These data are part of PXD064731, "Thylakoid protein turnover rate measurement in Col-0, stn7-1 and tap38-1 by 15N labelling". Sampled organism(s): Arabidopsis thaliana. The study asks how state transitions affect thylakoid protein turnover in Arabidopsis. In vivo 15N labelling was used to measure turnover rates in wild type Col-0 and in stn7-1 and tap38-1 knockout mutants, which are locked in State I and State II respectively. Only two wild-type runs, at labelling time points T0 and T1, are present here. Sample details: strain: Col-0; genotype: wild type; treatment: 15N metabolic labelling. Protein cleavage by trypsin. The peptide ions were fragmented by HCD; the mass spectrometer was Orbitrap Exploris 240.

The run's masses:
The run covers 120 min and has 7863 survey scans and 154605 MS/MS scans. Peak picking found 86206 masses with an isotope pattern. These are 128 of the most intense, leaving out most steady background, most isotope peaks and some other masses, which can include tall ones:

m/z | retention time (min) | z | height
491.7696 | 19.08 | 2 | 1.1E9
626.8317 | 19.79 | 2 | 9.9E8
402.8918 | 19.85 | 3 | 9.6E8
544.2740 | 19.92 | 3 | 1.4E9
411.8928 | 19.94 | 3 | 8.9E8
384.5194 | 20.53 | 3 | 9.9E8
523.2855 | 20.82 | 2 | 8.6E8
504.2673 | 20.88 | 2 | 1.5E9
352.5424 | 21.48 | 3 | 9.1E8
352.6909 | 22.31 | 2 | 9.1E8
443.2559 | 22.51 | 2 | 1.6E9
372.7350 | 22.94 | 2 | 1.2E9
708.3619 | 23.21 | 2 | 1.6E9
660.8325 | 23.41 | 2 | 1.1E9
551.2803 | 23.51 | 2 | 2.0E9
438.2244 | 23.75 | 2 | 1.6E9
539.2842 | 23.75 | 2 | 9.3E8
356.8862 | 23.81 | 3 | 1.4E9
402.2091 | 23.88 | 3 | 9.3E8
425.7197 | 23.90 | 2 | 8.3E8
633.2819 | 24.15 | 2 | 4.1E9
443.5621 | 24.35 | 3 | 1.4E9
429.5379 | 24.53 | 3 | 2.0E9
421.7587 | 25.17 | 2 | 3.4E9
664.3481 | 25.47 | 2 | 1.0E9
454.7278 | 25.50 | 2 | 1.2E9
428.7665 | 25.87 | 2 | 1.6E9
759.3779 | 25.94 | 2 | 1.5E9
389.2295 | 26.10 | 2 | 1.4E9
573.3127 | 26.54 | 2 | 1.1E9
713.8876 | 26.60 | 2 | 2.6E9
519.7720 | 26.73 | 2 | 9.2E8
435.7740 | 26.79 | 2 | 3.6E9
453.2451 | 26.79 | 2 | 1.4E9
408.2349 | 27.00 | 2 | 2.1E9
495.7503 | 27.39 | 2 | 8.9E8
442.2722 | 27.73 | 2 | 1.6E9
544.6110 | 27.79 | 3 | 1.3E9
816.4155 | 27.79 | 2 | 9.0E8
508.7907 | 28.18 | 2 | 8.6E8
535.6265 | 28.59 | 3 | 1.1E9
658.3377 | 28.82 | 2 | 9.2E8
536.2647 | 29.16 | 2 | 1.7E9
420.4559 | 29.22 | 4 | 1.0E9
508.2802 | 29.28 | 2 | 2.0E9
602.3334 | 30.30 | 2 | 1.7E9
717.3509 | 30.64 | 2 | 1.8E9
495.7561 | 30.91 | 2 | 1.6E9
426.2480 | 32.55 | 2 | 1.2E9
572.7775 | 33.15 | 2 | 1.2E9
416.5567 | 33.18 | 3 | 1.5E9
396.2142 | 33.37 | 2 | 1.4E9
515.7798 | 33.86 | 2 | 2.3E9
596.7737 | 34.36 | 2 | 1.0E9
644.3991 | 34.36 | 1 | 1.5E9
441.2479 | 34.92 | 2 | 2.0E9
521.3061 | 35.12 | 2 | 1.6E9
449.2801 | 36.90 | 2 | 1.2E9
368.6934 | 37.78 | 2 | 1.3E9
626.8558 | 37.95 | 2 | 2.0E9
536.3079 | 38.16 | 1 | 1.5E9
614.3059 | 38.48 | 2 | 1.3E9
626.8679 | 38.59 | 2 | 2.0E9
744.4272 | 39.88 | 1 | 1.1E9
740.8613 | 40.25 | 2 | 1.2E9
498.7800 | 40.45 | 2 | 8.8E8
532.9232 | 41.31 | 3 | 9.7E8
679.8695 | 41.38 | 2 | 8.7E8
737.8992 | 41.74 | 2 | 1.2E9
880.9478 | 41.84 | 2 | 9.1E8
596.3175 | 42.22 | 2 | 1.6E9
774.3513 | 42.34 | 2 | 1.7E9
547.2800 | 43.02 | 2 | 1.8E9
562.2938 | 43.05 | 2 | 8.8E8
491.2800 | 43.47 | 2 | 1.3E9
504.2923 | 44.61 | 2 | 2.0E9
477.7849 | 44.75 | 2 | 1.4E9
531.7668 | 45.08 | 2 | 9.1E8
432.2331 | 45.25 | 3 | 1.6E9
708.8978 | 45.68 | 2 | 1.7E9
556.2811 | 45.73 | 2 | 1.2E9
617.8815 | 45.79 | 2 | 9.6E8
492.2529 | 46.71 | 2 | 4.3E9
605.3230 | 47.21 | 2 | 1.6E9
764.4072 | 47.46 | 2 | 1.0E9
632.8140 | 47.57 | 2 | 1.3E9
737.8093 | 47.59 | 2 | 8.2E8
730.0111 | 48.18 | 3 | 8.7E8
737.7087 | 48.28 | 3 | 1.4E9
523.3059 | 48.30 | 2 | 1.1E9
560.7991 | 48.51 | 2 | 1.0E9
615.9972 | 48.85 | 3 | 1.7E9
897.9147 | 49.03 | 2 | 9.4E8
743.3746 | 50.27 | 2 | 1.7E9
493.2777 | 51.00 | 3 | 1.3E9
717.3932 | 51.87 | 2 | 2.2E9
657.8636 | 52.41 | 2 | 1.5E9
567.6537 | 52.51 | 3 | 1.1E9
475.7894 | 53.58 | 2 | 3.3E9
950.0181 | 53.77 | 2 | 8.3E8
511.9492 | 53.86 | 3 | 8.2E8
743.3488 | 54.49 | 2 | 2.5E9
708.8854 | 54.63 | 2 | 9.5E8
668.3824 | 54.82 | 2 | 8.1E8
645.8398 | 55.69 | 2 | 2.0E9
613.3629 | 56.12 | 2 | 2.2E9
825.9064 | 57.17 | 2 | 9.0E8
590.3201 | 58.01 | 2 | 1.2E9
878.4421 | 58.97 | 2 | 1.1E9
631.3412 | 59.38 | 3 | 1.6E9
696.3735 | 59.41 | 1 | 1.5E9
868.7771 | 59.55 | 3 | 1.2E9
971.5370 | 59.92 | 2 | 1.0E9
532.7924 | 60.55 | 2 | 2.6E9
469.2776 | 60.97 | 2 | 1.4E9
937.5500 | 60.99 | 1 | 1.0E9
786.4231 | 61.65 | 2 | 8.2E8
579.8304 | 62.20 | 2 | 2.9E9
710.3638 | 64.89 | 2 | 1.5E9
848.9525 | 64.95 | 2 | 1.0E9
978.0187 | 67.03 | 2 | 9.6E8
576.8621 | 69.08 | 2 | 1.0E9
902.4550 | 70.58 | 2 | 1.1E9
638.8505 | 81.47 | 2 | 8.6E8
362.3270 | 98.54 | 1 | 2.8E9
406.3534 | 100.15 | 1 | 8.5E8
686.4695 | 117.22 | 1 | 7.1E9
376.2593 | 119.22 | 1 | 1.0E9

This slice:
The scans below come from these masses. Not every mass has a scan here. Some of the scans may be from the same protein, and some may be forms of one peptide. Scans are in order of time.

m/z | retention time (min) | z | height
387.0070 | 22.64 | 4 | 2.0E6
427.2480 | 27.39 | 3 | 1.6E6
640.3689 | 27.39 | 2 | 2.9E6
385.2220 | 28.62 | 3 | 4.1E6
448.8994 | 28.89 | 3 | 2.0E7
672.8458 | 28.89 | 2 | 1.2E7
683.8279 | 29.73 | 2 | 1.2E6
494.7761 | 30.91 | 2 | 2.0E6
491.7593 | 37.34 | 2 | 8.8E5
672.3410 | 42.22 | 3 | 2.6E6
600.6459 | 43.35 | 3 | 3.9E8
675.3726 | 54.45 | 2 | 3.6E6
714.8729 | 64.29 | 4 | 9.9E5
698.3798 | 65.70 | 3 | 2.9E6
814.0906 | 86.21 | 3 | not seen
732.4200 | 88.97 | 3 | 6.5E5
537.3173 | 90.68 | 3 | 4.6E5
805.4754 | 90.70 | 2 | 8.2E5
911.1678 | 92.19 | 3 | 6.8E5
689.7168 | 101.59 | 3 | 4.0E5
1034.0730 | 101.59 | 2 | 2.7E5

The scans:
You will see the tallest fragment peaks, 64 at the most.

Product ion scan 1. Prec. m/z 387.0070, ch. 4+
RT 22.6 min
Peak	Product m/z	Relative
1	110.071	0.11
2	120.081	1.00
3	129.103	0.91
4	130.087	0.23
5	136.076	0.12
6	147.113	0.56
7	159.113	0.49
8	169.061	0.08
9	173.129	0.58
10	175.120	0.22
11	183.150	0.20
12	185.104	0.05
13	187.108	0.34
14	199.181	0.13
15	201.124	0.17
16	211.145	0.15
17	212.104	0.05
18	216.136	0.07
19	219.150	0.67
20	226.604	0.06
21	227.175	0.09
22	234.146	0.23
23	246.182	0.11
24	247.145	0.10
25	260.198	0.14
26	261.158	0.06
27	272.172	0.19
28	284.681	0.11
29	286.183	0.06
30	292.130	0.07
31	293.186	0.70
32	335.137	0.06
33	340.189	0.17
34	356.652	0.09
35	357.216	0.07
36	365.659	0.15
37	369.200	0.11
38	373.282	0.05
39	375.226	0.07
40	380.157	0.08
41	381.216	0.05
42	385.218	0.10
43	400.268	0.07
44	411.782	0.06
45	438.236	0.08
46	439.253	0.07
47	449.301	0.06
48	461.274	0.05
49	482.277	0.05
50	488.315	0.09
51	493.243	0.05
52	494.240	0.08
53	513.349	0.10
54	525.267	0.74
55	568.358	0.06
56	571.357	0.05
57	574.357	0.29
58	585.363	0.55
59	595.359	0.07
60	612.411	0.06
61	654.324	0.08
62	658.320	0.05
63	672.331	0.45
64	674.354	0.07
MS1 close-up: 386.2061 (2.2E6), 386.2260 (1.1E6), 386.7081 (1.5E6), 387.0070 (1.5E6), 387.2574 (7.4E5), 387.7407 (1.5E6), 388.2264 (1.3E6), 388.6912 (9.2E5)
Ranking:
* RVEPLKPLVIKPR, 99%
Protein: NADPH--cytochrome P450 reductase 2 (ATR2, Q9SUM3)
Peak identities: b2-NH3++ at 120.081, y1 at 175.120, y2 at 272.172, y4 at 513.349, b3 at 385.218, y3 at 400.268, b5 at 595.359, y7++ at 411.782, b4 at 482.277

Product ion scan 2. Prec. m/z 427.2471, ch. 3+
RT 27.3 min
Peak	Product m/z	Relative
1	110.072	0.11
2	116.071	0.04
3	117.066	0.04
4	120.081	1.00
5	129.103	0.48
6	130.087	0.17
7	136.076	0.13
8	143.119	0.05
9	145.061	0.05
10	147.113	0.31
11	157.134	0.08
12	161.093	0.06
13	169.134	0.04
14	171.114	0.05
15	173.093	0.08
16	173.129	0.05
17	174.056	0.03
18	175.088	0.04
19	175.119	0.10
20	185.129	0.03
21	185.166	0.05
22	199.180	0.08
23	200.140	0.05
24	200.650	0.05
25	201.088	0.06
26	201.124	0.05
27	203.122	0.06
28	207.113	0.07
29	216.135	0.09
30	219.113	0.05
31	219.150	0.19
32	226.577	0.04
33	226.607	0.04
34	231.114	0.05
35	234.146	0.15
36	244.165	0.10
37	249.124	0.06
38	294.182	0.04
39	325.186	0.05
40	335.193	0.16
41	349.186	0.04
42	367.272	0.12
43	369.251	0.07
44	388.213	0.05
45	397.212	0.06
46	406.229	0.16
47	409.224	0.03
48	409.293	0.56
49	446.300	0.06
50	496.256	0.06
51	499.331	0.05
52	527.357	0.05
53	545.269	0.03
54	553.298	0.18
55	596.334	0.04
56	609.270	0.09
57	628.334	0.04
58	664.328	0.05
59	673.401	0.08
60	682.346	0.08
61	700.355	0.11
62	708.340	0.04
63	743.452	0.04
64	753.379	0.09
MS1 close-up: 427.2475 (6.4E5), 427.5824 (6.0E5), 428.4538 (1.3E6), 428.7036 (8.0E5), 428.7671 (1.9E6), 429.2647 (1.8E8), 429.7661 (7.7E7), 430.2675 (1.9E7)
Ranking:
* SKLVVAEFATSK, 99%
Protein: Thioredoxin-like protein CDSP32, chloroplastic (CDSP32, Q9SGS4)
Peak identities: imm. F at 120.081, y1-H2O at 129.103, y1 at 147.113, y5 at 553.298, y1-NH3 at 130.087, y4 at 406.229, y3 at 335.193, y2 at 234.146, y7 at 753.379, b2 at 216.135, y6 at 682.346, b5 at 527.357, y6-H2O at 664.328

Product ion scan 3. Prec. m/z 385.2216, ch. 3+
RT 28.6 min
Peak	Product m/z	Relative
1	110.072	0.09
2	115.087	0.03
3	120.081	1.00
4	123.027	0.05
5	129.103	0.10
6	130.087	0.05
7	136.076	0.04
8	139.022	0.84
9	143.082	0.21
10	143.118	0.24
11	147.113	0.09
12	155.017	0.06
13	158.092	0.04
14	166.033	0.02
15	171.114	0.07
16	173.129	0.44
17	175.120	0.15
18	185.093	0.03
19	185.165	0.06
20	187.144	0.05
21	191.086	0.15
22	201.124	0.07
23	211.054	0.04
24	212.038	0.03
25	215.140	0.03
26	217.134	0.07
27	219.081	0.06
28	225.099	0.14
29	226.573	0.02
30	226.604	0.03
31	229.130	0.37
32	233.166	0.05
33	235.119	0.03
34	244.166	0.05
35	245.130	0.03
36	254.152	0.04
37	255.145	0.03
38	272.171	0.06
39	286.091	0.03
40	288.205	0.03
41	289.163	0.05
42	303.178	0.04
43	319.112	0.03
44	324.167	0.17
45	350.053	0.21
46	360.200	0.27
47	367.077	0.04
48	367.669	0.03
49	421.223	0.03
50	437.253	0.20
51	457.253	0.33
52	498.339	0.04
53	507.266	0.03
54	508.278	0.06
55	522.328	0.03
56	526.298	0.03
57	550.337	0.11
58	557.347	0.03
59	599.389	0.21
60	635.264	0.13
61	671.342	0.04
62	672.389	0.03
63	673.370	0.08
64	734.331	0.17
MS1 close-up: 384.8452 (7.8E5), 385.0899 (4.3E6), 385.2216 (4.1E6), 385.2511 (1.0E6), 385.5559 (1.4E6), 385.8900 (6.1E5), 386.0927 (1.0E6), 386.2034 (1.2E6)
Ranking:
* SHVLLFPGGAR, 99%
Protein: Phytyl ester synthase 1, chloroplastic (PES1, Q9ZVN2)
Peak identities: imm. F at 120.081, y5++ at 229.130, y5 at 457.253, y4 at 360.200, b4 at 437.253, b3 at 324.167, y1 at 175.120, b2 at 225.099, b5 at 550.337, imm. H at 110.072, y1-NH3 at 158.092, y3 at 303.178

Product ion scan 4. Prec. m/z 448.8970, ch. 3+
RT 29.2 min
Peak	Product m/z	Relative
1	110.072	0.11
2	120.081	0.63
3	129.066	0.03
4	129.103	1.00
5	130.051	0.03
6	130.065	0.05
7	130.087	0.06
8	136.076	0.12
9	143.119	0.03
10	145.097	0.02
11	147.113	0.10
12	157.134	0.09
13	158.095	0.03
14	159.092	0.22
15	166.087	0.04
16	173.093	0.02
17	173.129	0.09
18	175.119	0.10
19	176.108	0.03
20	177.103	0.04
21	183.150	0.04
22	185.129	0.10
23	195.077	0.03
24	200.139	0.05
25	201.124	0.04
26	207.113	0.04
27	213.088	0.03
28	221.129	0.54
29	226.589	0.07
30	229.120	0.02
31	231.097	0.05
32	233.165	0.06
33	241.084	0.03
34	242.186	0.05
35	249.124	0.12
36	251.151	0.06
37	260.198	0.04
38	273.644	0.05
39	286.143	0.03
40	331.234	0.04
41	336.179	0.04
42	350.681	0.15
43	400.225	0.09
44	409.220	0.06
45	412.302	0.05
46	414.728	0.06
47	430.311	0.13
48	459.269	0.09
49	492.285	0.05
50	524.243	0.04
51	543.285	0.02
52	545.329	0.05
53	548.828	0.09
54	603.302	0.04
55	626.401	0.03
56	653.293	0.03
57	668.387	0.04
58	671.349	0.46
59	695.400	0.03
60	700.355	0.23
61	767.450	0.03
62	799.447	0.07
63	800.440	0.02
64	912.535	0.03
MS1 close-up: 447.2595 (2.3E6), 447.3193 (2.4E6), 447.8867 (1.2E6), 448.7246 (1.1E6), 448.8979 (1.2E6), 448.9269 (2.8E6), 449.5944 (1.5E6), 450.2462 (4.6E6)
Ranking:
* IHSGEEFDVALK, 99%
Protein: Thioredoxin-like protein CDSP32, chloroplastic (CDSP32, Q9SGS4)
Peak identities: y1-H2O at 129.103, imm. F at 120.081, y4 at 430.311, imm. H at 110.072, y1 at 147.113, b2 at 251.151, y1-NH3 at 130.087, y2-H2O at 242.186, y5 at 545.329, y3 at 331.234, y2 at 260.198, b5 at 524.243, b6 at 653.293

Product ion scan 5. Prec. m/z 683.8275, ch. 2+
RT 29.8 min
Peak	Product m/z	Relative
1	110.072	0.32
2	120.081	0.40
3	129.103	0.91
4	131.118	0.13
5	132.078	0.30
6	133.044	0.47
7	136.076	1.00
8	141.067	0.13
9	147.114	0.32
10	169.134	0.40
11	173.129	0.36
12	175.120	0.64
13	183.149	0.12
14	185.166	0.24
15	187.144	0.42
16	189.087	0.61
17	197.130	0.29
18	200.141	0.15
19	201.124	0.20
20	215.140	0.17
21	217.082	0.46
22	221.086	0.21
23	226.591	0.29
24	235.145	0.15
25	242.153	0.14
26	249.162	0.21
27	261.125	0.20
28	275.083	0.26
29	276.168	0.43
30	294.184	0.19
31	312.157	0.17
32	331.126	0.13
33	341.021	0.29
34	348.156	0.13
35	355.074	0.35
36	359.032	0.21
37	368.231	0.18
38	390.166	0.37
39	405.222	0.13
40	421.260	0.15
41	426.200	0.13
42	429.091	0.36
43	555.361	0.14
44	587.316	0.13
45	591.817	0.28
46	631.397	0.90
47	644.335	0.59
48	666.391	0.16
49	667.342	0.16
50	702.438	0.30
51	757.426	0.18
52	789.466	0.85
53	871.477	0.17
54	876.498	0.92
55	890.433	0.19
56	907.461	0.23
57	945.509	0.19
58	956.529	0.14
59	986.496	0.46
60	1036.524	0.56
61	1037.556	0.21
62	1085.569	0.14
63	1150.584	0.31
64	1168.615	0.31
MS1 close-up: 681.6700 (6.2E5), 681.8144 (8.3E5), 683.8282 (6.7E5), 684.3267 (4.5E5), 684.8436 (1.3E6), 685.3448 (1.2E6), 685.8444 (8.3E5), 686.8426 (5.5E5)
Ranking:
* SENC[Carbamidomethyl]SSAPIFVR, 99%
Protein: NADPH--cytochrome P450 reductase 2 (ATR2, Q9SUM3)
Peak identities: y8 at 876.498, y5 at 631.397, y7 at 789.466, y1 at 175.120, a2 at 189.087, y9 at 1036.524, imm. C(cam) at 133.044, b2 at 217.082, imm. F at 120.081, y10 at 1150.584, y6 at 702.438, y3 at 421.260, b3 at 331.126

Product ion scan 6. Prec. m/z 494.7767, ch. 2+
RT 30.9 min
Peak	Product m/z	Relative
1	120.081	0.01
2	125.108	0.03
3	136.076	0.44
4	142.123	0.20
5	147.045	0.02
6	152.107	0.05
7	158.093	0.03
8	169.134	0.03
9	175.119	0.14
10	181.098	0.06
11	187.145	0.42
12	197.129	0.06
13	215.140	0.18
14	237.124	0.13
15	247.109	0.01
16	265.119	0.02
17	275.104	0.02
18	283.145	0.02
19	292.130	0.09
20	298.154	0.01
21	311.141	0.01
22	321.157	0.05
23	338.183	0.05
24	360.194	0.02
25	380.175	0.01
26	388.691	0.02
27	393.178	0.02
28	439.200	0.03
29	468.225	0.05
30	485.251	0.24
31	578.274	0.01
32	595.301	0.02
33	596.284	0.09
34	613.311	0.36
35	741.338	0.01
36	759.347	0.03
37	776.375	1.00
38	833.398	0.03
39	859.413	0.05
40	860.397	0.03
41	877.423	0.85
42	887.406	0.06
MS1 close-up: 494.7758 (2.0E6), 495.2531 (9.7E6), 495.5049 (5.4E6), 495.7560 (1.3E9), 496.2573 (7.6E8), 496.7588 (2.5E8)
Ranking:
* ANDLTSIVR, 60%
* something else, 40%
Protein: Probable prolyl 4-hydroxylase 10 (P4H10, F4JZ24), if the peptide is right
Peak identities: y1 at 175.119, a2 at 158.093

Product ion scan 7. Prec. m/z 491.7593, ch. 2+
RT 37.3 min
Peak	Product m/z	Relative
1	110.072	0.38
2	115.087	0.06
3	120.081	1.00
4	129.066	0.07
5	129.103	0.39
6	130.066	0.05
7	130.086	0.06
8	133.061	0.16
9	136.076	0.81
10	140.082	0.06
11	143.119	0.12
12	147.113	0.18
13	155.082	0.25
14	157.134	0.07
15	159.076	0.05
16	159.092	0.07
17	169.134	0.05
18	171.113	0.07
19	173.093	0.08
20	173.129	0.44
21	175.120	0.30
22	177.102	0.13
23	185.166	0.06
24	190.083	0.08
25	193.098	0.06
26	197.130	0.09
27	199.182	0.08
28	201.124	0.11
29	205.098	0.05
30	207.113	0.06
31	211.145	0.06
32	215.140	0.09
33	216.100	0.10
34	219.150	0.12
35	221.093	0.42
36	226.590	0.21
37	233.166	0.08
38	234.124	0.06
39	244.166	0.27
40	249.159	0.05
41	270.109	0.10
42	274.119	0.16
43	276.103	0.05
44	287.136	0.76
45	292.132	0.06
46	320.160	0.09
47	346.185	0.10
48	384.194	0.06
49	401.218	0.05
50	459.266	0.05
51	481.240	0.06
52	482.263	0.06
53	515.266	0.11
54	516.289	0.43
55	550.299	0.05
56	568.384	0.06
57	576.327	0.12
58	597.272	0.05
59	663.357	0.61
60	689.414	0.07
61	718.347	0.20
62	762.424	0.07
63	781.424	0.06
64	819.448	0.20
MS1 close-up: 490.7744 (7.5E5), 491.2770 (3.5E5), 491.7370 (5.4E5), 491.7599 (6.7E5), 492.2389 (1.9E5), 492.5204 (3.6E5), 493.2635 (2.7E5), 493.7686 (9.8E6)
Ranking:
* YGVFGLGNR, 99%
Protein: NADPH--cytochrome P450 reductase 2 (ATR2, Q9SUM3)
Peak identities: imm. F at 120.081, imm. Y at 136.076, y6 at 663.357, y5 at 516.289, b2 at 221.093, y1 at 175.120, y8 at 819.448, y3 at 346.185, b3 at 320.160, y7 at 762.424, a2 at 193.098, y4 at 459.266

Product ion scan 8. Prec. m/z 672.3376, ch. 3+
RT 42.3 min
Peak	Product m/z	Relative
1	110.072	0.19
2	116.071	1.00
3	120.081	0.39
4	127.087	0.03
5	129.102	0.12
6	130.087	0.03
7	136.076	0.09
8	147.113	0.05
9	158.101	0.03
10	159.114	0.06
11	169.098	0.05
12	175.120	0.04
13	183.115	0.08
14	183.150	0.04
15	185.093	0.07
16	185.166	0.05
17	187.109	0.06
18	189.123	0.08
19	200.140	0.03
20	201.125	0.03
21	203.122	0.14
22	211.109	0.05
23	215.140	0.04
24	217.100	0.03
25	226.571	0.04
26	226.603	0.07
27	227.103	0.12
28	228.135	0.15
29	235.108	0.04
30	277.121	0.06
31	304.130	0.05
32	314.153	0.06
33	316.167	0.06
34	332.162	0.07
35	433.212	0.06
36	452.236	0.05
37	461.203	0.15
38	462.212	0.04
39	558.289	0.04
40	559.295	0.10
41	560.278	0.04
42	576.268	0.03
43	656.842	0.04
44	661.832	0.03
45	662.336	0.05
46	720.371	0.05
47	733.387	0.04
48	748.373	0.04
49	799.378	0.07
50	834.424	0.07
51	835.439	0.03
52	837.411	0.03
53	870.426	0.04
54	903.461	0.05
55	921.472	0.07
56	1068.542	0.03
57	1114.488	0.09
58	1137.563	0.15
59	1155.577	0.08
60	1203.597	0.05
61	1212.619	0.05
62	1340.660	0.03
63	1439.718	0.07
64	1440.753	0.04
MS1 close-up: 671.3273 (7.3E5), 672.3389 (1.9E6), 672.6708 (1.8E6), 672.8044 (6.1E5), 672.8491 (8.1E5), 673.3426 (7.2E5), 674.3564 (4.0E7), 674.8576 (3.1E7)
Ranking:
* LNYSLTHTTATHVPSFEP, 90%
Protein: Phytyl ester synthase 1, chloroplastic (PES1, Q9ZVN2)
Peak identities: y1 at 116.071, imm. F at 120.081, imm. H at 110.072, b2 at 228.135, b4-NH3 at 461.203, y2-H2O at 227.103, imm. Y at 136.076, internal-SL-H2O at 183.115, internal-PSF at 332.162, b13 at 1439.718, internal-PS at 185.093, internal-FE at 277.121, internal-PSF-H2O at 314.153, b2-NH3 at 211.109, b13++ at 720.371, b11 at 1203.597, internal-LT at 215.140, internal-SF at 235.108, internal-SL at 201.125, y5 at 576.268, internal-SF-H2O at 217.100, a2 at 200.140, b12 at 1340.660, b12-H2O++ at 661.832
Another precursor seems to contribute: KFVESAATSFSVA/2 at m/z 672.35, with y2 at 189.123, b7 at 733.387, b9 at 921.472, b10 at 1068.542, b11 at 1155.577

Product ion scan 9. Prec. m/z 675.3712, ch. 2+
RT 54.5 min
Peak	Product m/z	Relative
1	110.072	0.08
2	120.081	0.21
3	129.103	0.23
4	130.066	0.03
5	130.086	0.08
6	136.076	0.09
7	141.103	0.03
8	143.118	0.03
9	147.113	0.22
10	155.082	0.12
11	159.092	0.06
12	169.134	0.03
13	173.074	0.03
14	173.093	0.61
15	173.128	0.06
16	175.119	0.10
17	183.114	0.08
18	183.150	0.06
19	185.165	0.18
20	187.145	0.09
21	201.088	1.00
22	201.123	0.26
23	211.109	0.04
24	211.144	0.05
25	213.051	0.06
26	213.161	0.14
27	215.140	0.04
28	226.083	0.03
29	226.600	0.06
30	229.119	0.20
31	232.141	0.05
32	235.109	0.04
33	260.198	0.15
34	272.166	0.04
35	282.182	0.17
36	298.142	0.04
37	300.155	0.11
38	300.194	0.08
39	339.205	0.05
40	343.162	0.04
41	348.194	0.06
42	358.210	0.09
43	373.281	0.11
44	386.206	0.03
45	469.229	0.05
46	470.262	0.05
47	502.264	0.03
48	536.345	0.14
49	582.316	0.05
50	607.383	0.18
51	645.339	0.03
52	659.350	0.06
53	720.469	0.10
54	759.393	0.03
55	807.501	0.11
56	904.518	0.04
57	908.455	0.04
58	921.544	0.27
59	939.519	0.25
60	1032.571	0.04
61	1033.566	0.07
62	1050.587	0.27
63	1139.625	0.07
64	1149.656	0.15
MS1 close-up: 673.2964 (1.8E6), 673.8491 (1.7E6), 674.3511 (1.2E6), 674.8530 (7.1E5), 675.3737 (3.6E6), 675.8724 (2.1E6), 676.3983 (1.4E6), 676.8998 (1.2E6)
Ranking:
* AEVENSIAYLLK, 99%
Protein: Phytyl ester synthase 1, chloroplastic (PES1, Q9ZVN2)
Peak identities: b2 at 201.088, a2 at 173.093, y9 at 1050.587, y8 at 921.544, internal-SI at 201.123, y1-H2O at 129.103, y1 at 147.113, internal-EV at 229.119, y5 at 607.383, y2 at 260.198, y10 at 1149.656, y4 at 536.345, b3 at 300.155, y7 at 807.501, y3 at 373.281, y6 at 720.469, imm. Y at 136.076, y1-NH3 at 130.086, internal-SI-H2O at 183.114, y9-NH3 at 1033.566, internal-IAY at 348.194, internal-SI-CO at 173.128, internal-EV-H2O at 211.109, y8-NH3 at 904.518, y9-H2O at 1032.571, internal-AY at 235.109, internal-VEN at 343.162, internal-NSIA at 386.206

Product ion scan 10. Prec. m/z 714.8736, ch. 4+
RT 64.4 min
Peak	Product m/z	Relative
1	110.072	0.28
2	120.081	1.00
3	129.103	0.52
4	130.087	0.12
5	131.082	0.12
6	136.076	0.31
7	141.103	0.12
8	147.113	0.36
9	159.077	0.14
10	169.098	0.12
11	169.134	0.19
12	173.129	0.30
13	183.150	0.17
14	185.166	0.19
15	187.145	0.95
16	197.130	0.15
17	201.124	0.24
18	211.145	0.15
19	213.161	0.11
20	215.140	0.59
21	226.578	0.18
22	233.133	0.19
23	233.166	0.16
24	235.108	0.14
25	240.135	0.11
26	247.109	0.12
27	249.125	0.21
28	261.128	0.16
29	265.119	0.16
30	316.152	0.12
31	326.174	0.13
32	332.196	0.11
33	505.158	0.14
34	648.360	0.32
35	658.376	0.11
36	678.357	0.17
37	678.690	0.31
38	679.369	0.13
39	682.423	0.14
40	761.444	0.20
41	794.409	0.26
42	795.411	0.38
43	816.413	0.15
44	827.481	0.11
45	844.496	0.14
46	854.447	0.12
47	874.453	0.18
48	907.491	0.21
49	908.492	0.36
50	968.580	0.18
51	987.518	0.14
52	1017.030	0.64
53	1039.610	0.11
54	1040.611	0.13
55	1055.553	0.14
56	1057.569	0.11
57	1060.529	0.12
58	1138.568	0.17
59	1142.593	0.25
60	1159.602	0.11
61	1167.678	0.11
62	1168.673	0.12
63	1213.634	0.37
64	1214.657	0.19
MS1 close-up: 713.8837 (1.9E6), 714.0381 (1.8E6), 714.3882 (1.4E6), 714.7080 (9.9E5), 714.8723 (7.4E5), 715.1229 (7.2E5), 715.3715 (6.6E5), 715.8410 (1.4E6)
Ranking:
* ISDFTFIPVEHGEGLQVLHYEIGQK, 90%
Protein: Probable prolyl 4-hydroxylase 10 (P4H10, F4JZ24)
Peak identities: imm. F at 120.081, y18++ at 1017.030, y1-H2O at 129.103, y1 at 147.113, imm. Y at 136.076, y18+++ iso1 at 678.690, a2 at 173.129, imm. H at 110.072, b2 at 201.124, y10 at 1214.657, y7 at 874.453, y18+++ at 678.357, y8 at 987.518, internal-PVE at 326.174, b3 at 316.152, y15++ at 854.447, y1-NH3 at 130.087, y3 at 332.196

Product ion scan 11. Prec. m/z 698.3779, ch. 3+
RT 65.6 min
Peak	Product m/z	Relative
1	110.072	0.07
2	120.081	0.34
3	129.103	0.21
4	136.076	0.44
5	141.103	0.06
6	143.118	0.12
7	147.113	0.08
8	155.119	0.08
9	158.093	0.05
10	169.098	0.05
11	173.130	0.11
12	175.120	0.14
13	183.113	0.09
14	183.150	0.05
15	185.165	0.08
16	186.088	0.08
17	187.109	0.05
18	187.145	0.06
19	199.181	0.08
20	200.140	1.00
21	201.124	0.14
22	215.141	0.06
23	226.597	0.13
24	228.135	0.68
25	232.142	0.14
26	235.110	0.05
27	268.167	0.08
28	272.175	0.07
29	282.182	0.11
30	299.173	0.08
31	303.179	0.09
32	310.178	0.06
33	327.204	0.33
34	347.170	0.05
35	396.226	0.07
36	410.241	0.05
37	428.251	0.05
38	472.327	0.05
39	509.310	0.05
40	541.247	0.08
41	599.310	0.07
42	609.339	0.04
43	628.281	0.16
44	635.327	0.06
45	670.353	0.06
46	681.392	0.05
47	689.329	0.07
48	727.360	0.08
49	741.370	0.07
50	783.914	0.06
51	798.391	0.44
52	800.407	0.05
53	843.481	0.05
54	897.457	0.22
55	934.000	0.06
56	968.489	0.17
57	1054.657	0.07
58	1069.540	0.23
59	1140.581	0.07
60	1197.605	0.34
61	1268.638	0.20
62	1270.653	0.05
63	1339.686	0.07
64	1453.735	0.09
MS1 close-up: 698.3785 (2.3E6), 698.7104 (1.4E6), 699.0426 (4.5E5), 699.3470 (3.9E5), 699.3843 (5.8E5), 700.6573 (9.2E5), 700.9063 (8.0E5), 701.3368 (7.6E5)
Ranking:
* NLVSLINAAGATAVGLSGHDGR, 99%
Protein: Acetylglutamate kinase, chloroplastic (NAGK, Q9SCL7)
Peak identities: a2 at 200.140, b2 at 228.135, y8 at 798.391, y13 at 1197.605, b3 at 327.204, y11 at 1069.540, y9 at 897.457, y14 at 1268.638, y10 at 968.489, y6 at 628.281, y2 at 232.142, y1 at 175.120, internal-SL at 201.124, internal-SL-CO at 173.130, internal-SL-H2O at 183.113, y16 at 1453.735, y16++ at 727.360, internal-NA at 186.088, internal-INA at 299.173, y5 at 541.247, y7 at 741.370, b4-H2O at 396.226, imm. H at 110.072, y13++ at 599.310, y12 at 1140.581, y15 at 1339.686, y17++ at 783.914, b3-NH3 at 310.178, internal-VS at 187.109, y3 at 347.170, internal-SLIN at 428.251, y1-NH3 at 158.093, internal-VS-H2O at 169.098, b5-H2O at 509.310

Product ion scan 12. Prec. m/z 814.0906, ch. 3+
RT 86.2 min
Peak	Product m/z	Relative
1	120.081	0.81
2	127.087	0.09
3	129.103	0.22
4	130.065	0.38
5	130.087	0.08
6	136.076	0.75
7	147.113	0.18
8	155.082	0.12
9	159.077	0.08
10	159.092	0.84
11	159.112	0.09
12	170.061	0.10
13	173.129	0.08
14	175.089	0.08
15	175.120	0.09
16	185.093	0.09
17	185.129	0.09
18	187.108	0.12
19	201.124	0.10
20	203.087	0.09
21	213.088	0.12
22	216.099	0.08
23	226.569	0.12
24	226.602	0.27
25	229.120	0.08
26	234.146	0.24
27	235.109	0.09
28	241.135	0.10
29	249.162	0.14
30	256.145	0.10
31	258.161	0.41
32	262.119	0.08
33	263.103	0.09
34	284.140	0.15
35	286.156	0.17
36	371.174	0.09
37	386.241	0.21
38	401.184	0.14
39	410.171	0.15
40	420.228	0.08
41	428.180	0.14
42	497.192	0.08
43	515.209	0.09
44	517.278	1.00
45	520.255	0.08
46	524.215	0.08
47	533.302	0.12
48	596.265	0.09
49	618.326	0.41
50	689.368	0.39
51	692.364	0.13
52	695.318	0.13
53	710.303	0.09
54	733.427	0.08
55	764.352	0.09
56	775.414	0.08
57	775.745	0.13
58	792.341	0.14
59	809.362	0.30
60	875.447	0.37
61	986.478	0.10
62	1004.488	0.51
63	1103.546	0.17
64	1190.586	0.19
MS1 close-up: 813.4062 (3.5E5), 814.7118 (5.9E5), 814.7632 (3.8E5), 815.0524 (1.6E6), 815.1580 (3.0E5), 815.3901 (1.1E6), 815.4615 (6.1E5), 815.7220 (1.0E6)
Ranking:
* IATVLMYLSDVEEGGETVFPAAK, 60%
* something else, 40%
Protein: Probable prolyl 4-hydroxylase 10 (P4H10, F4JZ24), if the peptide is right
Peak identities: imm. F at 120.081, imm. Y at 136.076, y1-H2O at 129.103, y4 at 386.241, y1 at 147.113, y2-NH3 at 201.124, b2 at 185.129, y1-NH3 at 130.087, y7 at 733.427

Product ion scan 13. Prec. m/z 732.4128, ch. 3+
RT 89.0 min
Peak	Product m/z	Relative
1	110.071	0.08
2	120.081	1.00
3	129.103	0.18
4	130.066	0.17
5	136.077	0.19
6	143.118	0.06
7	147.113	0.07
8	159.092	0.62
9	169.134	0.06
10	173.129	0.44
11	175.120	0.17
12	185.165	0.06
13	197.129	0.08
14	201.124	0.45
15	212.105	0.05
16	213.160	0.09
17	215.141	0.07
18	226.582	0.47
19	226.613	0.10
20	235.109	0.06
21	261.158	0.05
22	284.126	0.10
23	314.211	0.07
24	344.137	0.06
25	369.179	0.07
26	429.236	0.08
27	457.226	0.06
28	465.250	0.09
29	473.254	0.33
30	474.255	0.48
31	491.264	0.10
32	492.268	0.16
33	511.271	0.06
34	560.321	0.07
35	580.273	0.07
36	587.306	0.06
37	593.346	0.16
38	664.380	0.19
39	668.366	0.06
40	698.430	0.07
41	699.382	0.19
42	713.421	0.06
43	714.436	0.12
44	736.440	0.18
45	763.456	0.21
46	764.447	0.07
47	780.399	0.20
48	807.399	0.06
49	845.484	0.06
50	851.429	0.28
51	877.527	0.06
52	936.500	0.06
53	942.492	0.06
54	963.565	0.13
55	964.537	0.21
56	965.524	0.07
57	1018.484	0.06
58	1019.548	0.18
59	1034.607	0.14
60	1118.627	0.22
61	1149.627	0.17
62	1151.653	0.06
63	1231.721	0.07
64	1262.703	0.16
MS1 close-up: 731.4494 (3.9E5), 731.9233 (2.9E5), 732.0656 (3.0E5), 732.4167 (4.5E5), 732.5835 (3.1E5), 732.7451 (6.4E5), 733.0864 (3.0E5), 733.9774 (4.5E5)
Ranking:
* KFFSLLPGEVILASLDGFNK, 99%
Protein: Protein EARLY-RESPONSIVE TO DEHYDRATION 7, chloroplastic (ERD7, O48832)
Peak identities: imm. F at 120.081, y8 at 851.429, b10 at 1118.627, y7 at 780.399, b12-NH3++ at 664.380, b9 at 1019.548, y1-H2O at 129.103, b6 at 736.440, b4-H2O at 492.268, internal-PGE at 284.126, y4 at 465.250, y1 at 147.113, internal-SLL at 314.211, b11 at 1231.721, y5 at 580.273, y2 at 261.158

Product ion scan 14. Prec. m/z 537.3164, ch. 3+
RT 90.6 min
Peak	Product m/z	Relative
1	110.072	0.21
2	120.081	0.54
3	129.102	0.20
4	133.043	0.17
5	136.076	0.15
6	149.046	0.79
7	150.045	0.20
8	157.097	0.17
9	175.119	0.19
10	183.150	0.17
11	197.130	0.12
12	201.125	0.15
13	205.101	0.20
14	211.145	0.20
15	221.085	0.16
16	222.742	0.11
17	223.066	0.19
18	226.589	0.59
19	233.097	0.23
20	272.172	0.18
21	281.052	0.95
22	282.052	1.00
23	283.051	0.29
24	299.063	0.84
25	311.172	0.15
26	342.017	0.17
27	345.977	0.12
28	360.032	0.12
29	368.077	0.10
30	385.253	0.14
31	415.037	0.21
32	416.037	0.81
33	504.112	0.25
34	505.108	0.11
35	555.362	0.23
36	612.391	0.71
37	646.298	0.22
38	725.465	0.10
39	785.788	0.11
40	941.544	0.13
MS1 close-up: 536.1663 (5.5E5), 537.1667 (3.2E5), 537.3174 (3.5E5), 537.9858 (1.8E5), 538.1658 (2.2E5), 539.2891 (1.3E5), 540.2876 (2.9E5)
Ranking:
* TMLPLLSELGGIIPR, 99%
Protein: Phytyl ester synthase 1, chloroplastic (PES1, Q9ZVN2)
Peak identities: y6 at 612.391, y5 at 555.362, b2 at 233.097, a2 at 205.101, y1 at 175.119, y2 at 272.172, y3 at 385.253, y9 at 941.544, y7 at 725.465

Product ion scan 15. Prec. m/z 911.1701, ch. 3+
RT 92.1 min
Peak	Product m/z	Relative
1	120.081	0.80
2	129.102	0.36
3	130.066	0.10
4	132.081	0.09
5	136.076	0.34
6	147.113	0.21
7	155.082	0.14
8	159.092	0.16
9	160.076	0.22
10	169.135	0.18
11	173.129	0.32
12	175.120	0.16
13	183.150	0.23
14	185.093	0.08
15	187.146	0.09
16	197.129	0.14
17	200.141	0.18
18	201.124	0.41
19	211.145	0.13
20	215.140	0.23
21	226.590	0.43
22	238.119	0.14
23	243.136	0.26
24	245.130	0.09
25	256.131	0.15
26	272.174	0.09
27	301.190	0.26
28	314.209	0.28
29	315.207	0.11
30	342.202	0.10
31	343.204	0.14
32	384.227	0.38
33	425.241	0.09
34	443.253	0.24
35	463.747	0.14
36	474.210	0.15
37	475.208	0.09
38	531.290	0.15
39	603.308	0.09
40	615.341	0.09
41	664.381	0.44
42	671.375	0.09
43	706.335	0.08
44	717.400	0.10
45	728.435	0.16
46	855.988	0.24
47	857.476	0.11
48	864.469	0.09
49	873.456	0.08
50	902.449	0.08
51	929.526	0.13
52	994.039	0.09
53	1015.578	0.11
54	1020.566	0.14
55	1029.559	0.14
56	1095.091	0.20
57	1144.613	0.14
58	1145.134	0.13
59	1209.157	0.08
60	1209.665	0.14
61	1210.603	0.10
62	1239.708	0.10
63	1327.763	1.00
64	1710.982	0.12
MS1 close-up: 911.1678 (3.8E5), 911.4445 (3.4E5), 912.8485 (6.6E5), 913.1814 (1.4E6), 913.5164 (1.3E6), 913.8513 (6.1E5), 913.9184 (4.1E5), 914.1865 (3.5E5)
Ranking:
* SLLEVMAEFPSAKPPLGVFFAGVAPR via the M+1 peak, 99%
Protein: NADPH--cytochrome P450 reductase 2 (ATR2, Q9SUM3)
Peak identities: y13 at 1327.763, imm. F at 120.081, y13++ at 664.381, b2 at 201.124, internal-PSAK at 384.227, a2 at 173.129, b3 at 314.209, internal-LE at 243.136, b4 at 443.253, y17++ at 855.988, internal-LE-CO at 215.140, internal-PL-CO at 183.150, y21++ at 1095.091, internal-AK at 200.141, y1 at 175.120, y14++ at 728.435, internal-PSA at 256.131, y23++ iso1 at 1209.665, internal-PSA-H2O at 238.119, y22++ at 1144.613, y20++ at 1029.559, y10 at 1020.566, y3 at 343.204, internal-PL at 211.145, y18++ at 929.526, y17 at 1710.982, internal-LEV at 342.202, y7 at 717.400, y2 at 272.174, internal-FP at 245.130, y8 at 864.469, b4-H2O at 425.241, y19++ at 994.039, y23++ at 1209.157, internal-PS at 185.093

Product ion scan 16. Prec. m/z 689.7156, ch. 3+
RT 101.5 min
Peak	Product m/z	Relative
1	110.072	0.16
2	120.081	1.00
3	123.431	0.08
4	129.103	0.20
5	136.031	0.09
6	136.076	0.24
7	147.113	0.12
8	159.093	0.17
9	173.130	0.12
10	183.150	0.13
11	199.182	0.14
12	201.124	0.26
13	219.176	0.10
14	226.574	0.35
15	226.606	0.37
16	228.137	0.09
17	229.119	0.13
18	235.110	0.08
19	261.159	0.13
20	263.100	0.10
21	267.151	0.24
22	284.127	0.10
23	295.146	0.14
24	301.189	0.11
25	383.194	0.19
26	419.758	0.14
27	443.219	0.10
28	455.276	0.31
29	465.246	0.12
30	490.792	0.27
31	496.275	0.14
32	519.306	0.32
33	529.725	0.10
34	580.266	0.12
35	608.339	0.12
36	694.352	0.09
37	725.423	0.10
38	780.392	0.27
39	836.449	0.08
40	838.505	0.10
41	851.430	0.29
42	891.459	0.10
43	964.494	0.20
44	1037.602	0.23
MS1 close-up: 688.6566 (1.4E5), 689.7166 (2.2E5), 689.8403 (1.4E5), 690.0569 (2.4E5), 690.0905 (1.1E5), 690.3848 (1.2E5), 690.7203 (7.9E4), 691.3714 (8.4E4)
Relative to scan 13, the neutral mass is about 128.09 Da lighter. Shared peaks include scan 13's y1, y2, y4, y5, y7 and y8. Shifted by that mass: scan 13's b6 to 608.339 (b5 here), b9 to 891.459 (b8 here).
Ranking:
* FFSLLPGEVILASLDGFNK, 99%
Protein: Protein EARLY-RESPONSIVE TO DEHYDRATION 7, chloroplastic (ERD7, O48832)
Peak identities: imm. F at 120.081, y8 at 851.430, y7 at 780.392, a2 at 267.151, y9 at 964.494, y1-H2O at 129.103, internal-PGEV at 383.194, b2 at 295.146, internal-PGEVI at 496.275, y2 at 261.159, b5 at 608.339, y4 at 465.246, y5 at 580.266, y1 at 147.113, b8 at 891.459, internal-PGE at 284.127

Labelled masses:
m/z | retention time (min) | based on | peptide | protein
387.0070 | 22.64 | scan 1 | RVEPLKPLVIKPR | ATR2
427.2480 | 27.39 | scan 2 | SKLVVAEFATSK | CDSP32
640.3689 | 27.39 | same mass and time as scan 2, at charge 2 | SKLVVAEFATSK | CDSP32
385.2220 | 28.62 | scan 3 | SHVLLFPGGAR | PES1
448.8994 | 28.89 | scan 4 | IHSGEEFDVALK | CDSP32
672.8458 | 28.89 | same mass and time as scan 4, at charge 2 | IHSGEEFDVALK | CDSP32
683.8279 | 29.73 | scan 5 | SENC[Carbamidomethyl]SSAPIFVR | ATR2
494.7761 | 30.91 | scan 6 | ANDLTSIVR (uncertain) | P4H10, if the peptide is right
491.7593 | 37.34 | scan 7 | YGVFGLGNR | ATR2
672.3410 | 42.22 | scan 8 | LNYSLTHTTATHVPSFEP | PES1
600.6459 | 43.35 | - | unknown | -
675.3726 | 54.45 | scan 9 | AEVENSIAYLLK | PES1
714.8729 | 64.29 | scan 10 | ISDFTFIPVEHGEGLQVLHYEIGQK | P4H10
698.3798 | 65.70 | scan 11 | NLVSLINAAGATAVGLSGHDGR | NAGK
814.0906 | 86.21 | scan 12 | IATVLMYLSDVEEGGETVFPAAK (uncertain) | P4H10, if the peptide is right
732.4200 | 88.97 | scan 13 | KFFSLLPGEVILASLDGFNK | ERD7
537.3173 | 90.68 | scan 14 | TMLPLLSELGGIIPR | PES1
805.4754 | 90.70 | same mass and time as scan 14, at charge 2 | TMLPLLSELGGIIPR | PES1
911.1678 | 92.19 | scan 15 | SLLEVMAEFPSAKPPLGVFFAGVAPR via the M+1 peak | ATR2
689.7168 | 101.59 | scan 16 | FFSLLPGEVILASLDGFNK | ERD7
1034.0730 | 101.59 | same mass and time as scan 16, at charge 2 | FFSLLPGEVILASLDGFNK | ERD7

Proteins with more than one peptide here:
- Scans 1, 5, 7 and 15: 4 peptides of NADPH--cytochrome P450 reductase 2 (ATR2, Q9SUM3). These scans cover residues 82-94, 199-207, 460-485 and 538-549 of its 711 residues.
- Scans 2 and 4: 2 peptides of Thioredoxin-like protein CDSP32, chloroplastic (CDSP32, Q9SGS4). These scans cover residues 78-89 and 93-104 of its 302 residues.
- Scans 3, 8, 9 and 14: 4 peptides of Phytyl ester synthase 1, chloroplastic (PES1, Q9ZVN2). These scans cover residues 287-301, 520-530, 662-673 and 687-704 of its 704 residues.
- Scans 13 and 16: 2 peptides of Protein EARLY-RESPONSIVE TO DEHYDRATION 7, chloroplastic (ERD7, O48832). These scans cover residues 348-367 of its 452 residues.